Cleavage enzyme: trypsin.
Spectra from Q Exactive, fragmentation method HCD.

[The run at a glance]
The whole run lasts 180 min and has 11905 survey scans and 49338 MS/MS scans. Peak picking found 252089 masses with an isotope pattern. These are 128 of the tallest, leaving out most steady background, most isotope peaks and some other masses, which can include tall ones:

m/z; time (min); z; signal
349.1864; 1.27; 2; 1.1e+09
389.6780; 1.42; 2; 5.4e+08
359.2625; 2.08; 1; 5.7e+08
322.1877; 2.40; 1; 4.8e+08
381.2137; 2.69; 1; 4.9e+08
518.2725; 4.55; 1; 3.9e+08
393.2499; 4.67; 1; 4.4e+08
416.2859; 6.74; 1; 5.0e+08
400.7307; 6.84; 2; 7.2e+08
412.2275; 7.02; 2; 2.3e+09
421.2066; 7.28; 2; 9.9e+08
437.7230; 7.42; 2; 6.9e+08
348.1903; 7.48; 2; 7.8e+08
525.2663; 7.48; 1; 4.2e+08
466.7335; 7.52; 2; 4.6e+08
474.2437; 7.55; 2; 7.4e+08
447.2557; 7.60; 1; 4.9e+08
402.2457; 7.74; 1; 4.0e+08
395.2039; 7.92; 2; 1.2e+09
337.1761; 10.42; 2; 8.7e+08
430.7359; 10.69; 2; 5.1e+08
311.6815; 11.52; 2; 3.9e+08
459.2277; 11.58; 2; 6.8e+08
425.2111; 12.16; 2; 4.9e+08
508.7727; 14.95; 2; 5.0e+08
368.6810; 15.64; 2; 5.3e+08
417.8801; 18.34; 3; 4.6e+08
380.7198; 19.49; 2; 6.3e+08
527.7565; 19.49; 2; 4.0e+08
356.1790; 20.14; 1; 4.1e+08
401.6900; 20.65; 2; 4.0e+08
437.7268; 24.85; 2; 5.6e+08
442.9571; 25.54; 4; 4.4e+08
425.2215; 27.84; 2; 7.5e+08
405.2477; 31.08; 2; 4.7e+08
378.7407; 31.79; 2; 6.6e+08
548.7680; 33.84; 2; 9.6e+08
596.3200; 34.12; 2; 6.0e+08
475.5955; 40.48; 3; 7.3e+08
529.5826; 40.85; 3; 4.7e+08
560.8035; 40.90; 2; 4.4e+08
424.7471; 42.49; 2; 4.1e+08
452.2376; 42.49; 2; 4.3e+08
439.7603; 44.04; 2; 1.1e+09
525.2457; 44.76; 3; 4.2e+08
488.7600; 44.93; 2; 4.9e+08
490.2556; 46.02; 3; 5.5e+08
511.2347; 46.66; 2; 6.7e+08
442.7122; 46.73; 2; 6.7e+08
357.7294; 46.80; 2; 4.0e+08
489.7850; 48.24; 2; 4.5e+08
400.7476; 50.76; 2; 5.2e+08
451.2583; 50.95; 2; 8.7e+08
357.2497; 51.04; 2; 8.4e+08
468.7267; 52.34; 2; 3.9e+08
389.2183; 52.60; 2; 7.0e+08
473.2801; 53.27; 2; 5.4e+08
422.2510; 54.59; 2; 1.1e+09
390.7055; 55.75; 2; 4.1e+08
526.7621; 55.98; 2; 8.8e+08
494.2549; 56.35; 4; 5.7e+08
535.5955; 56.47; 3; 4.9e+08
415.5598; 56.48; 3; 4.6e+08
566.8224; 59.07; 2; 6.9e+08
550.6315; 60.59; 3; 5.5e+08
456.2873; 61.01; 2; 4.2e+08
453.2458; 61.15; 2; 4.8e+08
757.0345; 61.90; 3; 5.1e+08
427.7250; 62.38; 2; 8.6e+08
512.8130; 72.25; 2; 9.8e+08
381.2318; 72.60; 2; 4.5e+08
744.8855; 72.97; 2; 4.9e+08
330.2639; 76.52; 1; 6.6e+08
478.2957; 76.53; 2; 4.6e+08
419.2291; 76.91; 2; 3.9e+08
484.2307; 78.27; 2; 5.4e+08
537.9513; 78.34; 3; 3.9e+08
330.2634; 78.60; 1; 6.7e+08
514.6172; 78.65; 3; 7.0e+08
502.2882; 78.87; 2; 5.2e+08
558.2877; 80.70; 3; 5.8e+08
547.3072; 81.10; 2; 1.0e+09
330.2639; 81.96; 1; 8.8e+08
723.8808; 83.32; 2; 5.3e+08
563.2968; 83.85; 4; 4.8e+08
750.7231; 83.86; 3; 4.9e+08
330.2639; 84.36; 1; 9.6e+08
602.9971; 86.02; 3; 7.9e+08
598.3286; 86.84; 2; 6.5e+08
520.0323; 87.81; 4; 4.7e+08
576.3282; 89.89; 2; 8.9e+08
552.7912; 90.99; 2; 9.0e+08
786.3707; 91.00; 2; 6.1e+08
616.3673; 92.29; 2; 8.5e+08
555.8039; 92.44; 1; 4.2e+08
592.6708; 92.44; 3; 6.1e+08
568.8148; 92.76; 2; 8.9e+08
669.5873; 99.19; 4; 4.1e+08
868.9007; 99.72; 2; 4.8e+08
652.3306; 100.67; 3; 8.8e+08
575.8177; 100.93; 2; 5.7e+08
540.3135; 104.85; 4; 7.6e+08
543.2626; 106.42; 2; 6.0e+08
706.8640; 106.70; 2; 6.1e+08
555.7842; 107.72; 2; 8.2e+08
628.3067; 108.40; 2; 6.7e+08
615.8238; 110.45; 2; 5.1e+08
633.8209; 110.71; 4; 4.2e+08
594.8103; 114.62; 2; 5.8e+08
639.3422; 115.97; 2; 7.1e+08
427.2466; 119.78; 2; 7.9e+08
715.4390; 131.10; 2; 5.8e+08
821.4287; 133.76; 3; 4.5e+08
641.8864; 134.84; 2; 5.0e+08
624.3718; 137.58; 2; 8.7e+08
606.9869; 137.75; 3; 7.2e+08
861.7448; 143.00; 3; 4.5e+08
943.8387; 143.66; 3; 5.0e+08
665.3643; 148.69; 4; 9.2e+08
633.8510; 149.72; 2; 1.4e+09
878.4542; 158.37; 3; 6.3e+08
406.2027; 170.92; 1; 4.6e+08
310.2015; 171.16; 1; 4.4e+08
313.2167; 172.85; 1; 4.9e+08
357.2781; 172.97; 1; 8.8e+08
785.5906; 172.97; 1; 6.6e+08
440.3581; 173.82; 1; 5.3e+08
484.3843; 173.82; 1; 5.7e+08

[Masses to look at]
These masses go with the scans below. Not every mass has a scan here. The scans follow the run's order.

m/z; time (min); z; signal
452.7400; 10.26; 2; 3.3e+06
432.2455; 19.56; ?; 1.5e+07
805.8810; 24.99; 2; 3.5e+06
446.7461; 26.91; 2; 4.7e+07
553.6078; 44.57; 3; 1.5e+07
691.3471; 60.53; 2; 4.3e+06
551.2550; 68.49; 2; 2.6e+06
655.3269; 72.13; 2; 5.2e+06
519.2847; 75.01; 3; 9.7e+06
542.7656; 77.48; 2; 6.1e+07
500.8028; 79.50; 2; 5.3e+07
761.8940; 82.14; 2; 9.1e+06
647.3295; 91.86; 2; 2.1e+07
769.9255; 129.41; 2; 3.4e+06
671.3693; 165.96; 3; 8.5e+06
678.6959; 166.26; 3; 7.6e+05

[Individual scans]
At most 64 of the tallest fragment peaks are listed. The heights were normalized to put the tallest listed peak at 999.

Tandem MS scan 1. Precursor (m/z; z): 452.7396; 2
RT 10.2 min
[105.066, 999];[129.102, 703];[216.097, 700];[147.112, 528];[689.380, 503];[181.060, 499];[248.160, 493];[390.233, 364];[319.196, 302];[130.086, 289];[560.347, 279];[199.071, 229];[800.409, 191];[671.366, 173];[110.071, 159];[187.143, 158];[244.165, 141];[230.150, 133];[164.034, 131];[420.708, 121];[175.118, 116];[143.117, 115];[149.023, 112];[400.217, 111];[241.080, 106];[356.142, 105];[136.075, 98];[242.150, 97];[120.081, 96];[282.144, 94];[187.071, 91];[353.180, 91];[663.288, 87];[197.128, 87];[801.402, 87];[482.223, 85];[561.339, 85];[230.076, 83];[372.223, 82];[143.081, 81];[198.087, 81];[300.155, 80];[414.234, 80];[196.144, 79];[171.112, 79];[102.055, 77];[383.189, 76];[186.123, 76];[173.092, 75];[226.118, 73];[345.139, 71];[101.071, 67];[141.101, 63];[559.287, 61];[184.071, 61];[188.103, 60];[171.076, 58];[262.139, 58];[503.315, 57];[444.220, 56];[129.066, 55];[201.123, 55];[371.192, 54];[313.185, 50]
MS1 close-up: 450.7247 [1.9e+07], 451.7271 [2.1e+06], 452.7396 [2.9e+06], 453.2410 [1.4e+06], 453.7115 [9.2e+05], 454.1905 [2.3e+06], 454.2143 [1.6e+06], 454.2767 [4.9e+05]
Hits:
  GASAVEAATK 0.90
Ions assigned:
| m/z | ion |
|---|---|
| 101.071 | a2 |
| 102.055 | imm(E) |
| 129.066 | b2 |
| 129.102 | y1-H2O |
| 130.086 | y1-NH3 |
| 147.112 | y1 |
| 188.103 | a3 |
| 198.087 | b3-H2O |
| 216.097 | b3 |
| 230.150 | y2-H2O |
| 248.160 | y2 |
| 282.144 | internal-AVE-H2O |
| 300.155 | internal-AVE |
| 319.196 | y3 |
| 371.192 | internal-AVEA |
| 372.223 | y4-H2O |
| 390.233 | y4 |
| 671.366 | y7-H2O |
| 689.380 | y7 |

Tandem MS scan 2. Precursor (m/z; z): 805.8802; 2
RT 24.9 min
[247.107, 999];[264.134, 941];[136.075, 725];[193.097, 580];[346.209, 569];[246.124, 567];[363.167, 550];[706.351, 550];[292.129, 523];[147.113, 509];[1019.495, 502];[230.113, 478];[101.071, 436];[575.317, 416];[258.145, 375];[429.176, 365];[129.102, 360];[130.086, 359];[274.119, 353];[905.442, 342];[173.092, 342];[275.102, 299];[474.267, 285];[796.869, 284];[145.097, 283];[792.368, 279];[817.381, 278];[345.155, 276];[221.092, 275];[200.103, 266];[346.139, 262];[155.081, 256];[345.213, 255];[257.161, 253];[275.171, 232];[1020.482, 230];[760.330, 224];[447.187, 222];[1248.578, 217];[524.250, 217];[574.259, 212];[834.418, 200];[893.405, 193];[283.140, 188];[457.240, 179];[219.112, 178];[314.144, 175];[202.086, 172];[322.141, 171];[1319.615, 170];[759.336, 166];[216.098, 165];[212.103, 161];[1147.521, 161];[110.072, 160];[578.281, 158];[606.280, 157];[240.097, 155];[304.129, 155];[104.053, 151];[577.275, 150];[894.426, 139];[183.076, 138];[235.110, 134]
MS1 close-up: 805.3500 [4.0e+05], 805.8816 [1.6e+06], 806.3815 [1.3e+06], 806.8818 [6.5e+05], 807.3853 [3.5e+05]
Hits:
  QYATQNAQMTQAQK 0.99
Ions assigned:
| m/z | ion |
|---|---|
| 101.071 | a1 |
| 104.053 | imm(M) |
| 129.102 | y1-H2O |
| 130.086 | y1-NH3 |
| 136.075 | imm(Y) |
| 145.097 | internal-AT-CO |
| 147.113 | y1 |
| 155.081 | internal-AT-H2O |
| 173.092 | internal-AT |
| 200.103 | internal-AQ |
| 212.103 | internal-TQ-H2O |
| 230.113 | internal-TQ |
| 235.110 | internal-YA |
| 257.161 | y2-H2O |
| 258.145 | y2-NH3 |
| 264.134 | a2 |
| 274.119 | b2-H2O |
| 275.102 | b2-NH3 |
| 275.171 | y2 |
| 292.129 | b2 |
| 314.144 | internal-QNA |
| 345.155 | b3-H2O |
| 346.139 | b3-NH3 |
| 346.209 | y3 |
| 363.167 | b3 |
| 447.187 | b4-NH3 |
| 457.240 | y4-NH3 |
| 474.267 | y4 |
| 574.259 | b5-H2O |
| 575.317 | y5 |
| 706.351 | y6 |
| 759.336 | b7-H2O |
| 760.330 | b7-NH3 |
| 796.869 | precursor-H2O(2+) |
| 817.381 | y7-NH3 |
| 834.418 | y7 |
| 905.442 | y8 |
| 1019.495 | y9 |
| 1248.578 | y11 |
| 1319.615 | y12 |

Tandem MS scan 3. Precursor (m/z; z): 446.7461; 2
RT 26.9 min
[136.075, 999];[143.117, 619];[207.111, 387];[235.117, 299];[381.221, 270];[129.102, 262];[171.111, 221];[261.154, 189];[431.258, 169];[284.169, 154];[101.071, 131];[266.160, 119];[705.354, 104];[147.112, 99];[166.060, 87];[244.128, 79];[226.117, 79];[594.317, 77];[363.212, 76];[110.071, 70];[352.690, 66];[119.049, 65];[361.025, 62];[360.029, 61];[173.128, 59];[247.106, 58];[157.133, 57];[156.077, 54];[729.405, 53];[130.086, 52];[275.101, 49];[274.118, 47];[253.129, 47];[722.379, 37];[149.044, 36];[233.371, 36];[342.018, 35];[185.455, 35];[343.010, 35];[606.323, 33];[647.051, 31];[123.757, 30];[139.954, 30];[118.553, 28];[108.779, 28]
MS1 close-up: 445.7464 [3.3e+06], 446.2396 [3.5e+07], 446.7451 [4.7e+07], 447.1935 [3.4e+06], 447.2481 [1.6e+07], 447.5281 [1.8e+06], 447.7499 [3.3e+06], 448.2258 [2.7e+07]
Hits:
  AVQYGLNK 0.90
Ions assigned:
| m/z | ion |
|---|---|
| 101.071 | imm(Q) |
| 129.102 | y1-H2O |
| 130.086 | y1-NH3 |
| 136.075 | imm(Y) |
| 143.117 | a2 |
| 147.112 | y1 |
| 171.111 | b2 |
| 244.128 | y2-NH3 |
| 261.154 | y2 |
| 431.258 | y4 |
| 594.317 | y5 |
| 705.354 | y6-NH3 |
| 722.379 | y6 |

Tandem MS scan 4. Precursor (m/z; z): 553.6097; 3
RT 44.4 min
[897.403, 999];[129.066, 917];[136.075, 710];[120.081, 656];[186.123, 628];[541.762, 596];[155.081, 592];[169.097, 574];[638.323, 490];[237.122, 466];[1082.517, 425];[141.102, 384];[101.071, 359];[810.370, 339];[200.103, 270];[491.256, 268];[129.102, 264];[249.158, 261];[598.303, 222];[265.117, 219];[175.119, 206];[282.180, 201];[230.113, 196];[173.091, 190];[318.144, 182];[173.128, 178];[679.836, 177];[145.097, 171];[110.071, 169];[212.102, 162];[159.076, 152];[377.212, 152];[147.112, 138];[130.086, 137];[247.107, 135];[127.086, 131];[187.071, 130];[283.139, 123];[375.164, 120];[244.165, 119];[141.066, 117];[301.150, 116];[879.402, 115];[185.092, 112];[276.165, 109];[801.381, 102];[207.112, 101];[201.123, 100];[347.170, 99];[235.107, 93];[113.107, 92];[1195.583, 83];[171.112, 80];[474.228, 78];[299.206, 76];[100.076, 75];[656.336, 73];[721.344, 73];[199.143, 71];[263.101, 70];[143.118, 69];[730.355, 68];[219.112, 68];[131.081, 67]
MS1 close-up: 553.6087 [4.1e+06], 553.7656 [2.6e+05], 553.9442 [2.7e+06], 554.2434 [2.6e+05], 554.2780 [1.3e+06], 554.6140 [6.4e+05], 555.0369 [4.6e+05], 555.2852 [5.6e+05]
Hits:
  AGATYIK[+57.0215]SGDFNTTR 0.90
Ions assigned:
| m/z | ion |
|---|---|
| 101.071 | a2 |
| 120.081 | imm(F) |
| 129.066 | b2 |
| 136.075 | imm(Y) |
| 145.097 | internal-AT-CO |
| 155.081 | internal-AT-H2O |
| 173.091 | internal-AT |
| 175.119 | y1 |
| 200.103 | b3 |
| 212.102 | internal-GAT-H2O |
| 230.113 | internal-GAT |
| 235.107 | internal-DF-CO |
| 237.122 | internal-TY-CO |
| 247.107 | internal-TY-H2O |
| 263.101 | internal-DF |
| 265.117 | internal-TY |
| 276.165 | y2 |
| 283.139 | b4-H2O |
| 299.206 | internal-IK[+57.0215] |
| 301.150 | b4 |
| 377.212 | y3 |
| 474.228 | y4-NH3 |
| 491.256 | y4 |
| 541.762 | y9(2+) |
| 598.303 | y10(2+) |
| 638.323 | y5 |
| 679.836 | y11(2+) |
| 730.355 | y12(2+) |
| 810.370 | y7 |
| 897.403 | y8 |
| 1082.517 | y9 |

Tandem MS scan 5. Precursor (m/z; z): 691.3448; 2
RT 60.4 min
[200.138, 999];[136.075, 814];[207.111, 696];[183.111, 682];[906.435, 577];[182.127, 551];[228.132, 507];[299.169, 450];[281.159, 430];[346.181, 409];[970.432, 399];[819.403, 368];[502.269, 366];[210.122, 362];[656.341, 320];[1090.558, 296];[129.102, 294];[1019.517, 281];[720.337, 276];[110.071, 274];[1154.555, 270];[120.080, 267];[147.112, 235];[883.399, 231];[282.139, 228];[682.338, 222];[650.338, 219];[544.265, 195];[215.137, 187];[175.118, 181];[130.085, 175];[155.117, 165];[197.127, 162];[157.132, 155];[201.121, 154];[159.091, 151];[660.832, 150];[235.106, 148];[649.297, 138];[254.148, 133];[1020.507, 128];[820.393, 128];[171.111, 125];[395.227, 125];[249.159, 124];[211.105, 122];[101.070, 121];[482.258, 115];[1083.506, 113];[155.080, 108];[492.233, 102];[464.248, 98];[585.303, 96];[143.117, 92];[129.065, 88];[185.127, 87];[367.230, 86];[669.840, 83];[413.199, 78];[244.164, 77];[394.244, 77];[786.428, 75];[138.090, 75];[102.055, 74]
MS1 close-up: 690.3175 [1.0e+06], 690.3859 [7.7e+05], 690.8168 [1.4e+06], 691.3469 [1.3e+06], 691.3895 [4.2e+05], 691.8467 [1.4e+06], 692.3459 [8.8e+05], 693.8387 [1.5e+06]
Hits:
  QVALSYAM[+15.9949]GVGGGR 0.99
Ions assigned:
| m/z | ion |
|---|---|
| 101.070 | a1 |
| 136.075 | imm(Y) |
| 143.117 | internal-VA-CO |
| 157.132 | internal-AL-CO |
| 171.111 | internal-VA |
| 175.118 | y1 |
| 183.111 | internal-LS-H2O |
| 185.127 | internal-AL |
| 200.138 | a2 |
| 201.121 | internal-LS |
| 207.111 | internal-YA-CO |
| 210.122 | b2-H2O |
| 211.105 | b2-NH3 |
| 228.132 | b2 |
| 235.106 | internal-YA |
| 281.159 | b3-H2O |
| 282.139 | b3-NH3 |
| 299.169 | b3 |
| 346.181 | y4 |
| 394.244 | b4-H2O |
| 395.227 | b4-NH3 |
| 482.258 | b5-NH3 |
| 502.269 | y6 |
| 585.303 | y7-CH4SO |
| 649.297 | y7 |
| 656.341 | y8-CH4SO |
| 682.338 | precursor-H2O(2+) |
| 720.337 | y8 |
| 819.403 | y9-CH4SO |
| 883.399 | y9 |
| 906.435 | y10-CH4SO |
| 970.432 | y10 |
| 1019.517 | y11-CH4SO |
| 1083.506 | y11 |
| 1090.558 | y12-CH4SO |
| 1154.555 | y12 |

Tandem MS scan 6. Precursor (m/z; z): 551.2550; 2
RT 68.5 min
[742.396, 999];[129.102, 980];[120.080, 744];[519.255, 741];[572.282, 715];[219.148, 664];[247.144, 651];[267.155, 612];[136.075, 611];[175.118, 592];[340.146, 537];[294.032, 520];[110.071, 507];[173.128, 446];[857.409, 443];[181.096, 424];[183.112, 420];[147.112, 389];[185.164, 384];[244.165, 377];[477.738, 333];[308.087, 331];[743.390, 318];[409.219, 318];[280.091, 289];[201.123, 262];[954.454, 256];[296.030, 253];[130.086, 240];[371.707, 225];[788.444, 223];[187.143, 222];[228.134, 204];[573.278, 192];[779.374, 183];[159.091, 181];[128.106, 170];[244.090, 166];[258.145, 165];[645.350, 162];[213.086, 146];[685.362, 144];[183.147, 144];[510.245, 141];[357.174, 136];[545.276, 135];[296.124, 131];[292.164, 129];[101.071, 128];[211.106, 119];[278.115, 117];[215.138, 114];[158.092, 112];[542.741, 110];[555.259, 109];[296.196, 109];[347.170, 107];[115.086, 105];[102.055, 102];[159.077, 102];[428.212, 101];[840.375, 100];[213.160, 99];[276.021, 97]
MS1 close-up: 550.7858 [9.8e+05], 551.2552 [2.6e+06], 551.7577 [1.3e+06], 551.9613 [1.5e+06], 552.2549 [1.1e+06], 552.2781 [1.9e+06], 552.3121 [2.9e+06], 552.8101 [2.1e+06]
Hits:
  M[+15.9949]PN[+0.9840]GLYSFR 0.99
Ions assigned:
| m/z | ion |
|---|---|
| 120.080 | imm(F) |
| 136.075 | imm(Y) |
| 158.092 | y1-NH3 |
| 175.118 | y1 |
| 181.096 | b2-CH4SO |
| 296.124 | b3-CH4SO |
| 409.219 | y3 |
| 477.738 | y8(2+) |
| 519.255 | precursor-CH4SO(2+) |
| 542.741 | precursor-NH3(2+) |
| 555.259 | y4-NH3 |
| 572.282 | y4 |
| 685.362 | y5 |
| 742.396 | y6 |
| 840.375 | y7-NH3 |
| 857.409 | y7 |
| 954.454 | y8 |

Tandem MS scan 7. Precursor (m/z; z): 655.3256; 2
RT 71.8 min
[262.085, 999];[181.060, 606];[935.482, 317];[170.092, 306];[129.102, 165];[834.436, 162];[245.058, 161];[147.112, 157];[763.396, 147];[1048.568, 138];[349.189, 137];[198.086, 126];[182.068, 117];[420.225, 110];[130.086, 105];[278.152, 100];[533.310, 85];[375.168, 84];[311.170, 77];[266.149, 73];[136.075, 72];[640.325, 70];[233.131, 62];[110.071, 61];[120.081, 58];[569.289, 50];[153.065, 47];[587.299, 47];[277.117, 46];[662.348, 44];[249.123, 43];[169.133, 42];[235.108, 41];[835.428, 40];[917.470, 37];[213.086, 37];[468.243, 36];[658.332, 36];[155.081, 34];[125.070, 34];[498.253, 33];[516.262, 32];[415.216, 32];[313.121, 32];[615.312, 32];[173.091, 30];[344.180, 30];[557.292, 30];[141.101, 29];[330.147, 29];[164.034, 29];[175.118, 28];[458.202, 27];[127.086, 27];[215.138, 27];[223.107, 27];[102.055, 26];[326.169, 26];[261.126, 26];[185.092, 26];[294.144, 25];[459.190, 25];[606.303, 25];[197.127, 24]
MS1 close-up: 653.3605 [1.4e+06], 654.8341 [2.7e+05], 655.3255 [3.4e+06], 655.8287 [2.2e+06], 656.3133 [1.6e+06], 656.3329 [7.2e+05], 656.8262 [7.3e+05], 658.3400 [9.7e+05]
Hits:
  NM[+15.9949]ITATELAAMK 0.99
Ions assigned:
| m/z | ion |
|---|---|
| 102.055 | imm(E) |
| 129.102 | y1-H2O |
| 130.086 | y1-NH3 |
| 147.112 | y1 |
| 155.081 | internal-TA-H2O |
| 173.091 | internal-TA |
| 197.127 | internal-IT-H2O |
| 198.086 | b2-CH4SO |
| 215.138 | internal-IT |
| 245.058 | b2-NH3 |
| 261.126 | y2-NH3 |
| 262.085 | b2 |
| 278.152 | y2 |
| 311.170 | b3-CH4SO |
| 326.169 | internal-TEL-H2O |
| 344.180 | internal-TEL |
| 349.189 | y3 |
| 375.168 | b3 |
| 415.216 | internal-ATEL |
| 420.225 | y4 |
| 458.202 | b4-H2O |
| 459.190 | b4-NH3 |
| 468.243 | y9(2+) |
| 533.310 | y5 |
| 662.348 | y6 |
| 763.396 | y7 |
| 834.436 | y8 |
| 917.470 | y9-H2O |
| 935.482 | y9 |
| 1048.568 | y10 |

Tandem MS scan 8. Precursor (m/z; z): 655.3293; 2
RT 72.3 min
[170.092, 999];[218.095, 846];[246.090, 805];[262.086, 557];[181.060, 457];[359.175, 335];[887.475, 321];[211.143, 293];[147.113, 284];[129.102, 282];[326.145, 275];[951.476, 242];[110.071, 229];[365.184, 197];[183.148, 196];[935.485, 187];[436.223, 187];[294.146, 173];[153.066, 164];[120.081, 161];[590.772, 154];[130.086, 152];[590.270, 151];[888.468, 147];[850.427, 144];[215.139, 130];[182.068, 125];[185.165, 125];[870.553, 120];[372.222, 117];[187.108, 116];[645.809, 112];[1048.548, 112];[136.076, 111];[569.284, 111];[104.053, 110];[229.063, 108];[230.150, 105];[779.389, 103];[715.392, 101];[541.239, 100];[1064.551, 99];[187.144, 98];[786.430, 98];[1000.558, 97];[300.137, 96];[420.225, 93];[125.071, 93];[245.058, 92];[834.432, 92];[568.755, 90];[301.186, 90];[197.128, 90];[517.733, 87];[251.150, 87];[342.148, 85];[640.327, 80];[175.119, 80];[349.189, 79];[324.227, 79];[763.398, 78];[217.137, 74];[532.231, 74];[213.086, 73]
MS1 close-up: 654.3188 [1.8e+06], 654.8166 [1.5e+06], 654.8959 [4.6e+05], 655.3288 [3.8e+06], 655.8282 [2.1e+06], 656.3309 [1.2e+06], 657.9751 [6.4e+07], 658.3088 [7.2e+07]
Hits:
  NMITATELAAM[+15.9949]K 0.99
Ions assigned:
| m/z | ion |
|---|---|
| 104.053 | imm(M) |
| 129.102 | y1-H2O |
| 130.086 | y1-NH3 |
| 147.113 | y1 |
| 218.095 | a2 |
| 229.063 | b2-NH3 |
| 230.150 | y2-CH4SO |
| 246.090 | b2 |
| 294.146 | y2 |
| 301.186 | y3-CH4SO |
| 342.148 | b3-NH3 |
| 359.175 | b3 |
| 365.184 | y3 |
| 372.222 | y4-CH4SO |
| 436.223 | y4 |
| 715.392 | y7-CH4SO |
| 779.389 | y7 |
| 786.430 | y8-CH4SO |
| 850.427 | y8 |
| 887.475 | y9-CH4SO |
| 951.476 | y9 |
| 1000.558 | y10-CH4SO |
| 1064.551 | y10 |

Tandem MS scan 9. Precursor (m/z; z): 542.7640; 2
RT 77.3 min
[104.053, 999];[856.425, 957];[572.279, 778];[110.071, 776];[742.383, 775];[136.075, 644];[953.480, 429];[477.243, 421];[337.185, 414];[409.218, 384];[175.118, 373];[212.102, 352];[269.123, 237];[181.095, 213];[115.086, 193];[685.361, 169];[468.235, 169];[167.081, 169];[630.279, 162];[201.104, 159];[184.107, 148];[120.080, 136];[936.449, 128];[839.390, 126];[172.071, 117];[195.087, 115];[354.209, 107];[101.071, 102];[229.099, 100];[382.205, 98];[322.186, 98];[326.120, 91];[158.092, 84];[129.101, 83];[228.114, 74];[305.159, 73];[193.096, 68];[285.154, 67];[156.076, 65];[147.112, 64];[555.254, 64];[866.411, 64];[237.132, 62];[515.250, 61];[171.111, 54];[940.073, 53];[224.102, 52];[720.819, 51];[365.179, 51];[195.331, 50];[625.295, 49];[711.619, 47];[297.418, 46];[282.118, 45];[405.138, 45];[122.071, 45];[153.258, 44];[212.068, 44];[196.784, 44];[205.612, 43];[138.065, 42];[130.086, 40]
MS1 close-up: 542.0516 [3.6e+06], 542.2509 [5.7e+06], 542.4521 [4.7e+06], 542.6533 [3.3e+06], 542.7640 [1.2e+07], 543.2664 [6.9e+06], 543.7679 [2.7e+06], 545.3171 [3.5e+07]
Against scan 6, the neutral mass is about 16.98 Da lighter. Shared peaks include that scan's y1, y3, y4, y5 and y6.
Hits:
  MPNGLYSFR 0.99
Ions assigned:
| m/z | ion |
|---|---|
| 104.053 | imm(M) |
| 120.080 | imm(F) |
| 136.075 | imm(Y) |
| 158.092 | y1-NH3 |
| 171.111 | internal-GL |
| 172.071 | internal-NG |
| 175.118 | y1 |
| 184.107 | internal-PN-CO |
| 201.104 | a2 |
| 212.102 | internal-PN |
| 229.099 | b2 |
| 269.123 | internal-PNG |
| 285.154 | internal-NGL |
| 305.159 | y2-NH3 |
| 322.186 | y2 |
| 382.205 | internal-PNGL |
| 409.218 | y3 |
| 468.235 | y8-H2O(2+) |
| 477.243 | y8(2+) |
| 555.254 | y4-NH3 |
| 572.279 | y4 |
| 685.361 | y5 |
| 742.383 | y6 |
| 856.425 | y7 |
| 936.449 | y8-NH3 |
| 953.480 | y8 |

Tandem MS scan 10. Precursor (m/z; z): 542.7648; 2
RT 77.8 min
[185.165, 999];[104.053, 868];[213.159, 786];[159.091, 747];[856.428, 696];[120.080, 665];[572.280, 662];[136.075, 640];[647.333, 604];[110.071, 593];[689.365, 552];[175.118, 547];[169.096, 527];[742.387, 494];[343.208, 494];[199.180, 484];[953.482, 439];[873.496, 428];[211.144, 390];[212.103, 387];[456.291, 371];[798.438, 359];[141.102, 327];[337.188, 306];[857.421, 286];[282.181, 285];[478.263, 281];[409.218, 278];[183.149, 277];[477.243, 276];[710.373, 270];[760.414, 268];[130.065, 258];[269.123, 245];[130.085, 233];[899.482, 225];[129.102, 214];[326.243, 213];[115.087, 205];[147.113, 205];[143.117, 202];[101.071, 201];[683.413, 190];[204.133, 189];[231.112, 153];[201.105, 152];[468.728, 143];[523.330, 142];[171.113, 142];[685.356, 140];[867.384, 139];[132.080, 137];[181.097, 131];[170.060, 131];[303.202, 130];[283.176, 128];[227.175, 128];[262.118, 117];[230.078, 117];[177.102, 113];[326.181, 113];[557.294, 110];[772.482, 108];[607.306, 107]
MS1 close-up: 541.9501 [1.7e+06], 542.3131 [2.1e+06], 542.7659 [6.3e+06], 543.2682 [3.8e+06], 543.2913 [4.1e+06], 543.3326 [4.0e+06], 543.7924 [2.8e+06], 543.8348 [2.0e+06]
Same precursor as scan 9. Shared peaks include that scan's y1, y3, y4, y6, y7, y8 and y8(2+).
Hits:
  MPNGLYSFR 0.99
Ions assigned:
| m/z | ion |
|---|---|
| 104.053 | imm(M) |
| 120.080 | imm(F) |
| 136.075 | imm(Y) |
| 175.118 | y1 |
| 201.105 | a2 |
| 269.123 | internal-PNG |
| 409.218 | y3 |
| 468.728 | y8-NH3(2+) |
| 477.243 | y8(2+) |
| 572.280 | y4 |
| 742.387 | y6 |
| 856.428 | y7 |
| 953.482 | y8 |

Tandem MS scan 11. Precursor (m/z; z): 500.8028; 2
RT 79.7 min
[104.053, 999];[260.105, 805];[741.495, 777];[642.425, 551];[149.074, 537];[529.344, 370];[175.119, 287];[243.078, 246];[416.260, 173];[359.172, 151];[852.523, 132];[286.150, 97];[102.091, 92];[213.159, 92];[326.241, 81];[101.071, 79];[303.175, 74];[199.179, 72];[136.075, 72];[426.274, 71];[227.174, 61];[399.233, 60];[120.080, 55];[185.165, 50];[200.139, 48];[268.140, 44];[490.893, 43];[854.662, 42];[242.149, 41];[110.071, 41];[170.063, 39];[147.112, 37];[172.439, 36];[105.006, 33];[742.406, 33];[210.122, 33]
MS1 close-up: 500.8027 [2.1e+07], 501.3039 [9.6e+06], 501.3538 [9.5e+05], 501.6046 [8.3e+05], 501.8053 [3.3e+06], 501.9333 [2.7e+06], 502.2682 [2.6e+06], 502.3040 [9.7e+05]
Hits:
  MQVILLQR 0.99
Ions assigned:
| m/z | ion |
|---|---|
| 101.071 | imm(Q) |
| 104.053 | imm(M) |
| 175.119 | y1 |
| 185.165 | internal-VI-CO |
| 199.179 | internal-IL-CO |
| 213.159 | internal-VI |
| 227.174 | internal-IL |
| 242.149 | internal-LQ |
| 243.078 | b2-NH3 |
| 260.105 | b2 |
| 286.150 | y2-NH3 |
| 303.175 | y2 |
| 326.241 | internal-VIL |
| 359.172 | b3 |
| 399.233 | y3-NH3 |
| 416.260 | y3 |
| 529.344 | y4 |
| 642.425 | y5 |
| 741.495 | y6 |
| 852.523 | y7-NH3 |

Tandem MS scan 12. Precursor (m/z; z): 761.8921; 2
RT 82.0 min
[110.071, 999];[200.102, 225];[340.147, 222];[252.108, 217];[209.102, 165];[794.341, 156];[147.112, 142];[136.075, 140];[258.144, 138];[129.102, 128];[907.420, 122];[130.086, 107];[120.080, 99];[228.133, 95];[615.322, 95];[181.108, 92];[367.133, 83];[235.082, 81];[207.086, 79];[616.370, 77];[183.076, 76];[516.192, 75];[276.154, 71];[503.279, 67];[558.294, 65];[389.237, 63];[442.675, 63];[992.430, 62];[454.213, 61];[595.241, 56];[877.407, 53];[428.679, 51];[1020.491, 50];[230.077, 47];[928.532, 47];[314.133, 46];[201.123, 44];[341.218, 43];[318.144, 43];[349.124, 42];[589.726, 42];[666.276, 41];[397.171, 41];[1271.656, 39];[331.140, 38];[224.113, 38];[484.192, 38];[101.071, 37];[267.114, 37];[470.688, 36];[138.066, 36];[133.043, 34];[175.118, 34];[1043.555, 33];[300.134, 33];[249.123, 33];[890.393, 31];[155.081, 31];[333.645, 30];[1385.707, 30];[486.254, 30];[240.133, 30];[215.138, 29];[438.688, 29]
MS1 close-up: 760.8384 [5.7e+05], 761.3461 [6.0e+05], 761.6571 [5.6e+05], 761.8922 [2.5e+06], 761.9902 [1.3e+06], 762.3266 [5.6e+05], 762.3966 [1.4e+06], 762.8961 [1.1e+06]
Hits:
  HNDLDAQIINLEK 0.99
Ions assigned:
| m/z | ion |
|---|---|
| 101.071 | imm(Q) |
| 110.071 | imm(H) |
| 129.102 | y1-H2O |
| 130.086 | y1-NH3 |
| 147.112 | y1 |
| 200.102 | internal-AQ |
| 224.113 | a2 |
| 228.133 | internal-IN |
| 230.077 | internal-ND |
| 235.082 | b2-NH3 |
| 252.108 | b2 |
| 258.144 | y2-H2O |
| 276.154 | y2 |
| 333.645 | b6(2+) |
| 341.218 | internal-IIN |
| 349.124 | b3-H2O |
| 367.133 | b3 |
| 389.237 | y3 |
| 454.213 | b8(2+) |
| 486.254 | y4-NH3 |
| 503.279 | y4 |
| 595.241 | b5 |
| 615.322 | b11-H2O(2+) |
| 616.370 | y5 |
| 666.276 | b6 |
| 794.341 | b7 |
| 890.393 | b8-NH3 |
| 907.420 | b8 |
| 928.532 | y8 |
| 1020.491 | b9 |
| 1043.555 | y9 |
| 1271.656 | y11 |
| 1385.707 | y12 |

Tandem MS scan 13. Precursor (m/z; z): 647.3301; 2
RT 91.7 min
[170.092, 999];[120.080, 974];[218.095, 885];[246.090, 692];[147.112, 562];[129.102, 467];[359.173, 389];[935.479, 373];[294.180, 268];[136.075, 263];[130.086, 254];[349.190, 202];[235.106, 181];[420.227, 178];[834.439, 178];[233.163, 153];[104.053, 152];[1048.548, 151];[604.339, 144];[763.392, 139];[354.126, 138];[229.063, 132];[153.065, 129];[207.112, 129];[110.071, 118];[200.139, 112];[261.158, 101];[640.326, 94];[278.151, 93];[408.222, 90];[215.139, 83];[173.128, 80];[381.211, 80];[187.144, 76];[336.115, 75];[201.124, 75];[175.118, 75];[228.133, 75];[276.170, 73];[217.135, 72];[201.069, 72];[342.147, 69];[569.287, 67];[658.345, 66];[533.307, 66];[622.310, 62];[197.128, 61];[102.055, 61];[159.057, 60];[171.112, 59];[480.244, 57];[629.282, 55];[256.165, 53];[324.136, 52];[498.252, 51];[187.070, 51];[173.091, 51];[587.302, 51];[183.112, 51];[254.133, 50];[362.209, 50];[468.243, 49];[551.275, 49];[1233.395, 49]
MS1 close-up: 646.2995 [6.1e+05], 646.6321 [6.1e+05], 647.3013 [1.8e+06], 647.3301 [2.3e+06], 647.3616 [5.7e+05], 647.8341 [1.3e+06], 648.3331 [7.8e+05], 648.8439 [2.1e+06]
Compared with scan 7, the neutral mass is about 15.99 Da lighter. Shared peaks include scan 7's y3, y4, y5, y7, y8, y9, y9(2+) and y10. Moved by the same mass: that scan's b2 to 246.090, b3 to 359.173.
Hits:
  NMITATELAAMK 0.99
Ions assigned:
| m/z | ion |
|---|---|
| 102.055 | imm(E) |
| 104.053 | imm(M) |
| 129.102 | y1-H2O |
| 130.086 | y1-NH3 |
| 147.112 | y1 |
| 173.091 | internal-TA |
| 187.144 | internal-IT-CO |
| 197.128 | internal-IT-H2O |
| 215.139 | internal-IT |
| 218.095 | a2 |
| 229.063 | b2-NH3 |
| 246.090 | b2 |
| 256.165 | internal-LAA |
| 278.151 | y2 |
| 342.147 | b3-NH3 |
| 349.190 | y3 |
| 359.173 | b3 |
| 420.227 | y4 |
| 468.243 | y9(2+) |
| 533.307 | y5 |
| 763.392 | y7 |
| 834.439 | y8 |
| 935.479 | y9 |
| 1048.548 | y10 |

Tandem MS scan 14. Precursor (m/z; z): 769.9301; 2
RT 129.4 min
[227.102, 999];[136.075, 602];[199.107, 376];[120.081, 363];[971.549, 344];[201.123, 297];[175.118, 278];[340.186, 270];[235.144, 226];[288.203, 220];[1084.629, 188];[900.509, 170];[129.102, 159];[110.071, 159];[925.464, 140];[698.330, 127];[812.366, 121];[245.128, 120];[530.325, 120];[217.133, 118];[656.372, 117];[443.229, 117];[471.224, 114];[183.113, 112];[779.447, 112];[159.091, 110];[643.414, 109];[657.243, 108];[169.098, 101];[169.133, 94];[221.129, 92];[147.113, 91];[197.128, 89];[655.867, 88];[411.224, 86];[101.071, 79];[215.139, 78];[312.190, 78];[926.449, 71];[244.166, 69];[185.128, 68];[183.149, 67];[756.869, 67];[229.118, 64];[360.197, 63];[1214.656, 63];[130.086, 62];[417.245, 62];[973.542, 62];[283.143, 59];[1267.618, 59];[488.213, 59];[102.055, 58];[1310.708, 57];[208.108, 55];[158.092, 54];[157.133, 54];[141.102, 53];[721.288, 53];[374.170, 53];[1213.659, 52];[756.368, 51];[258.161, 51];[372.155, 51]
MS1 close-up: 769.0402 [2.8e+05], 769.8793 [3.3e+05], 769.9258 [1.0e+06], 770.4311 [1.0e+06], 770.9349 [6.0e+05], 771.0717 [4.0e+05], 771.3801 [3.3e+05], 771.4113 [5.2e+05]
Hits:
  EVPEIAEQIIEIR 0.90
Ions assigned:
| m/z | ion |
|---|---|
| 101.071 | imm(Q) |
| 102.055 | a1 |
| 158.092 | y1-NH3 |
| 175.118 | y1 |
| 201.123 | a2 |
| 229.118 | b2 |
| 288.203 | y2 |
| 340.186 | internal-PEI |
| 411.224 | internal-PEIA |
| 417.245 | y3 |
| 530.325 | y4 |
| 643.414 | y5 |
| 655.867 | y11(2+) |
| 656.372 | y11(2+) 13C |
| 900.509 | y7 |
| 971.549 | y8 |
| 1084.629 | y9 |
| 1213.659 | y10 |
| 1214.656 | y10 13C |
| 1310.708 | y11 |

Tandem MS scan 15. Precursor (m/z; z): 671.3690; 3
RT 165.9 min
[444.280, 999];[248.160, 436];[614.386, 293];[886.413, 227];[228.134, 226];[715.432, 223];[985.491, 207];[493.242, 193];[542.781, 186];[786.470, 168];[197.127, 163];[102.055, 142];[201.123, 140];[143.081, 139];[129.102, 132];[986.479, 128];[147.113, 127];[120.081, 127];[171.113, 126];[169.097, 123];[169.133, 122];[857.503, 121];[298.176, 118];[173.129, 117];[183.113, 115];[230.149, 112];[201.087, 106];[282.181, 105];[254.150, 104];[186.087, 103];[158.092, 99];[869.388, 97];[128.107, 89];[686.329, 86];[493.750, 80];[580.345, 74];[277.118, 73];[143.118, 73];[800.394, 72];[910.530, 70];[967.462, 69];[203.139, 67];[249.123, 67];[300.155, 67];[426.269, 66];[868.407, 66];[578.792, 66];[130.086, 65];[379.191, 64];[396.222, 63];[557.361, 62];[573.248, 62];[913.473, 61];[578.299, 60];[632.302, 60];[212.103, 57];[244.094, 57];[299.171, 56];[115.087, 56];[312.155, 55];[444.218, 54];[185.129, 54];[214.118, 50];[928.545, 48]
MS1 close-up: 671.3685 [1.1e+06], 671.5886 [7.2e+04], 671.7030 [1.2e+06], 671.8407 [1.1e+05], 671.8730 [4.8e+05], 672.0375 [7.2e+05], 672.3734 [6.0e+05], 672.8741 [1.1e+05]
Hits:
  VTENEIAEVVAAATGIPVTK 0.99
Ions assigned:
| m/z | ion |
|---|---|
| 102.055 | imm(E) |
| 115.087 | internal-AA-CO |
| 129.102 | y1-H2O |
| 130.086 | y1-NH3 |
| 143.081 | internal-AA |
| 143.118 | internal-VA-CO |
| 147.113 | y1 |
| 169.133 | internal-PV-CO |
| 171.113 | internal-VA |
| 173.129 | a2 |
| 183.113 | b2-H2O |
| 185.129 | internal-IA |
| 197.127 | internal-PV |
| 201.087 | internal-AE |
| 201.123 | b2 |
| 214.118 | internal-AAA |
| 230.149 | y2-H2O |
| 244.094 | internal-EN |
| 248.160 | y2 |
| 298.176 | internal-PVT |
| 300.155 | internal-AEV |
| 312.155 | b3-H2O |
| 426.269 | y4-H2O |
| 444.280 | y4 |
| 557.361 | y5 |
| 573.248 | b5 |
| 614.386 | y6 |
| 686.329 | b6 |
| 715.432 | y7 |
| 786.470 | y8 |
| 857.503 | y9 |
| 868.407 | b8-H2O |
| 869.388 | b8-NH3 |
| 886.413 | b8 |
| 910.530 | y10-H2O |
| 928.545 | y10 |
| 967.462 | b9-H2O |

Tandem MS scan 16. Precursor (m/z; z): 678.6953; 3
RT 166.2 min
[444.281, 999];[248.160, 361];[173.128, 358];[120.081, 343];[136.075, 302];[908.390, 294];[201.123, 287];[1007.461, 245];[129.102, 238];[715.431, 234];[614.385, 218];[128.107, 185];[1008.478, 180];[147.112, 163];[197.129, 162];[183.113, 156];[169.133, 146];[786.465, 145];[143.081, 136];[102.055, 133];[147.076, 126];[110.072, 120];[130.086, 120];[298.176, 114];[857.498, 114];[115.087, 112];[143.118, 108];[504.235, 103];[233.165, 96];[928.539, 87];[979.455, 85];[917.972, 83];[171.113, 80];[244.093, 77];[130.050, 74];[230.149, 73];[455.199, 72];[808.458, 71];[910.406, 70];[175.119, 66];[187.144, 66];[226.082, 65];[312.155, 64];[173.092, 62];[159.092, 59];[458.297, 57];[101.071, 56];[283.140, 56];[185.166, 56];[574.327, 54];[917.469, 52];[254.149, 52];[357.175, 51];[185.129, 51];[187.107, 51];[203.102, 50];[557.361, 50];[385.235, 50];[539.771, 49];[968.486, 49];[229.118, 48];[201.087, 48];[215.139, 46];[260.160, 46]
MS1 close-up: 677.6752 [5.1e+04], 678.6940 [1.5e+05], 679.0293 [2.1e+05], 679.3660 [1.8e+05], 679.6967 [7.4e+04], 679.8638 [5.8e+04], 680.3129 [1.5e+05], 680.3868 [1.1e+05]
Relative to scan 15, this peptide measures about 21.98 Da heavier. The peaks in common include that scan's y2, y4, y5, y6, y7, y8, y9 and y10. Shifted by that mass: that scan's b8 to 908.390.
Hits:
  VTENEIAEVVAAATGIPVTK, carrying a sodium ion in place of a proton (+21.982 Da) at an undetermined site 0.90
Ions assigned:
| m/z | ion |
|---|---|
| 102.055 | imm(E) |
| 115.087 | internal-AA-CO |
| 129.102 | y1-H2O |
| 130.086 | y1-NH3 |
| 143.081 | internal-AA |
| 143.118 | internal-VA-CO |
| 147.112 | y1 |
| 169.133 | internal-PV-CO |
| 171.113 | internal-VA |
| 173.092 | internal-AT |
| 173.128 | a2 |
| 183.113 | b2-H2O |
| 185.129 | internal-IA |
| 197.129 | internal-PV |
| 201.087 | internal-AE |
| 201.123 | b2 |
| 226.082 | internal-NE-H2O |
| 229.118 | internal-EV |
| 230.149 | y2-H2O |
| 244.093 | internal-NE |
| 248.160 | y2 |
| 298.176 | internal-PVT |
| 357.175 | internal-NEI |
| 444.281 | y4 |
| 557.361 | y5 |
| 614.385 | y6 |
| 715.431 | y7 |
| 786.465 | y8 |
| 857.498 | y9 |
| 908.390 | b8 |
| 917.469 | y18(2+) |
| 917.972 | y18(2+) 13C |
| 928.539 | y10 |
| 1007.461 | b9 |

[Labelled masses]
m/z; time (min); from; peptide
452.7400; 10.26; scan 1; GASAVEAATK
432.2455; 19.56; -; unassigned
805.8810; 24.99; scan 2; QYATQNAQMTQAQK
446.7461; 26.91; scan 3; AVQYGLNK
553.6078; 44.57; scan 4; AGATYIK[+57.0215]SGDFNTTR
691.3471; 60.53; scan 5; QVALSYAM[+15.9949]GVGGGR
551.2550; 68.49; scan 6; M[+15.9949]PN[+0.9840]GLYSFR
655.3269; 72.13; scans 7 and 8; NM[+15.9949]ITATELAAMK
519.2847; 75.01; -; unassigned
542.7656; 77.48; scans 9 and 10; MPNGLYSFR
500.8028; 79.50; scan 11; MQVILLQR
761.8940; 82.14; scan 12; HNDLDAQIINLEK
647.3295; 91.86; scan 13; NMITATELAAMK
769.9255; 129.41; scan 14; EVPEIAEQIIEIR
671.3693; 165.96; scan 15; VTENEIAEVVAAATGIPVTK
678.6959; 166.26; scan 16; VTENEIAEVVAAATGIPVTK + a sodium ion in place of a proton (+21.982 Da) (site open)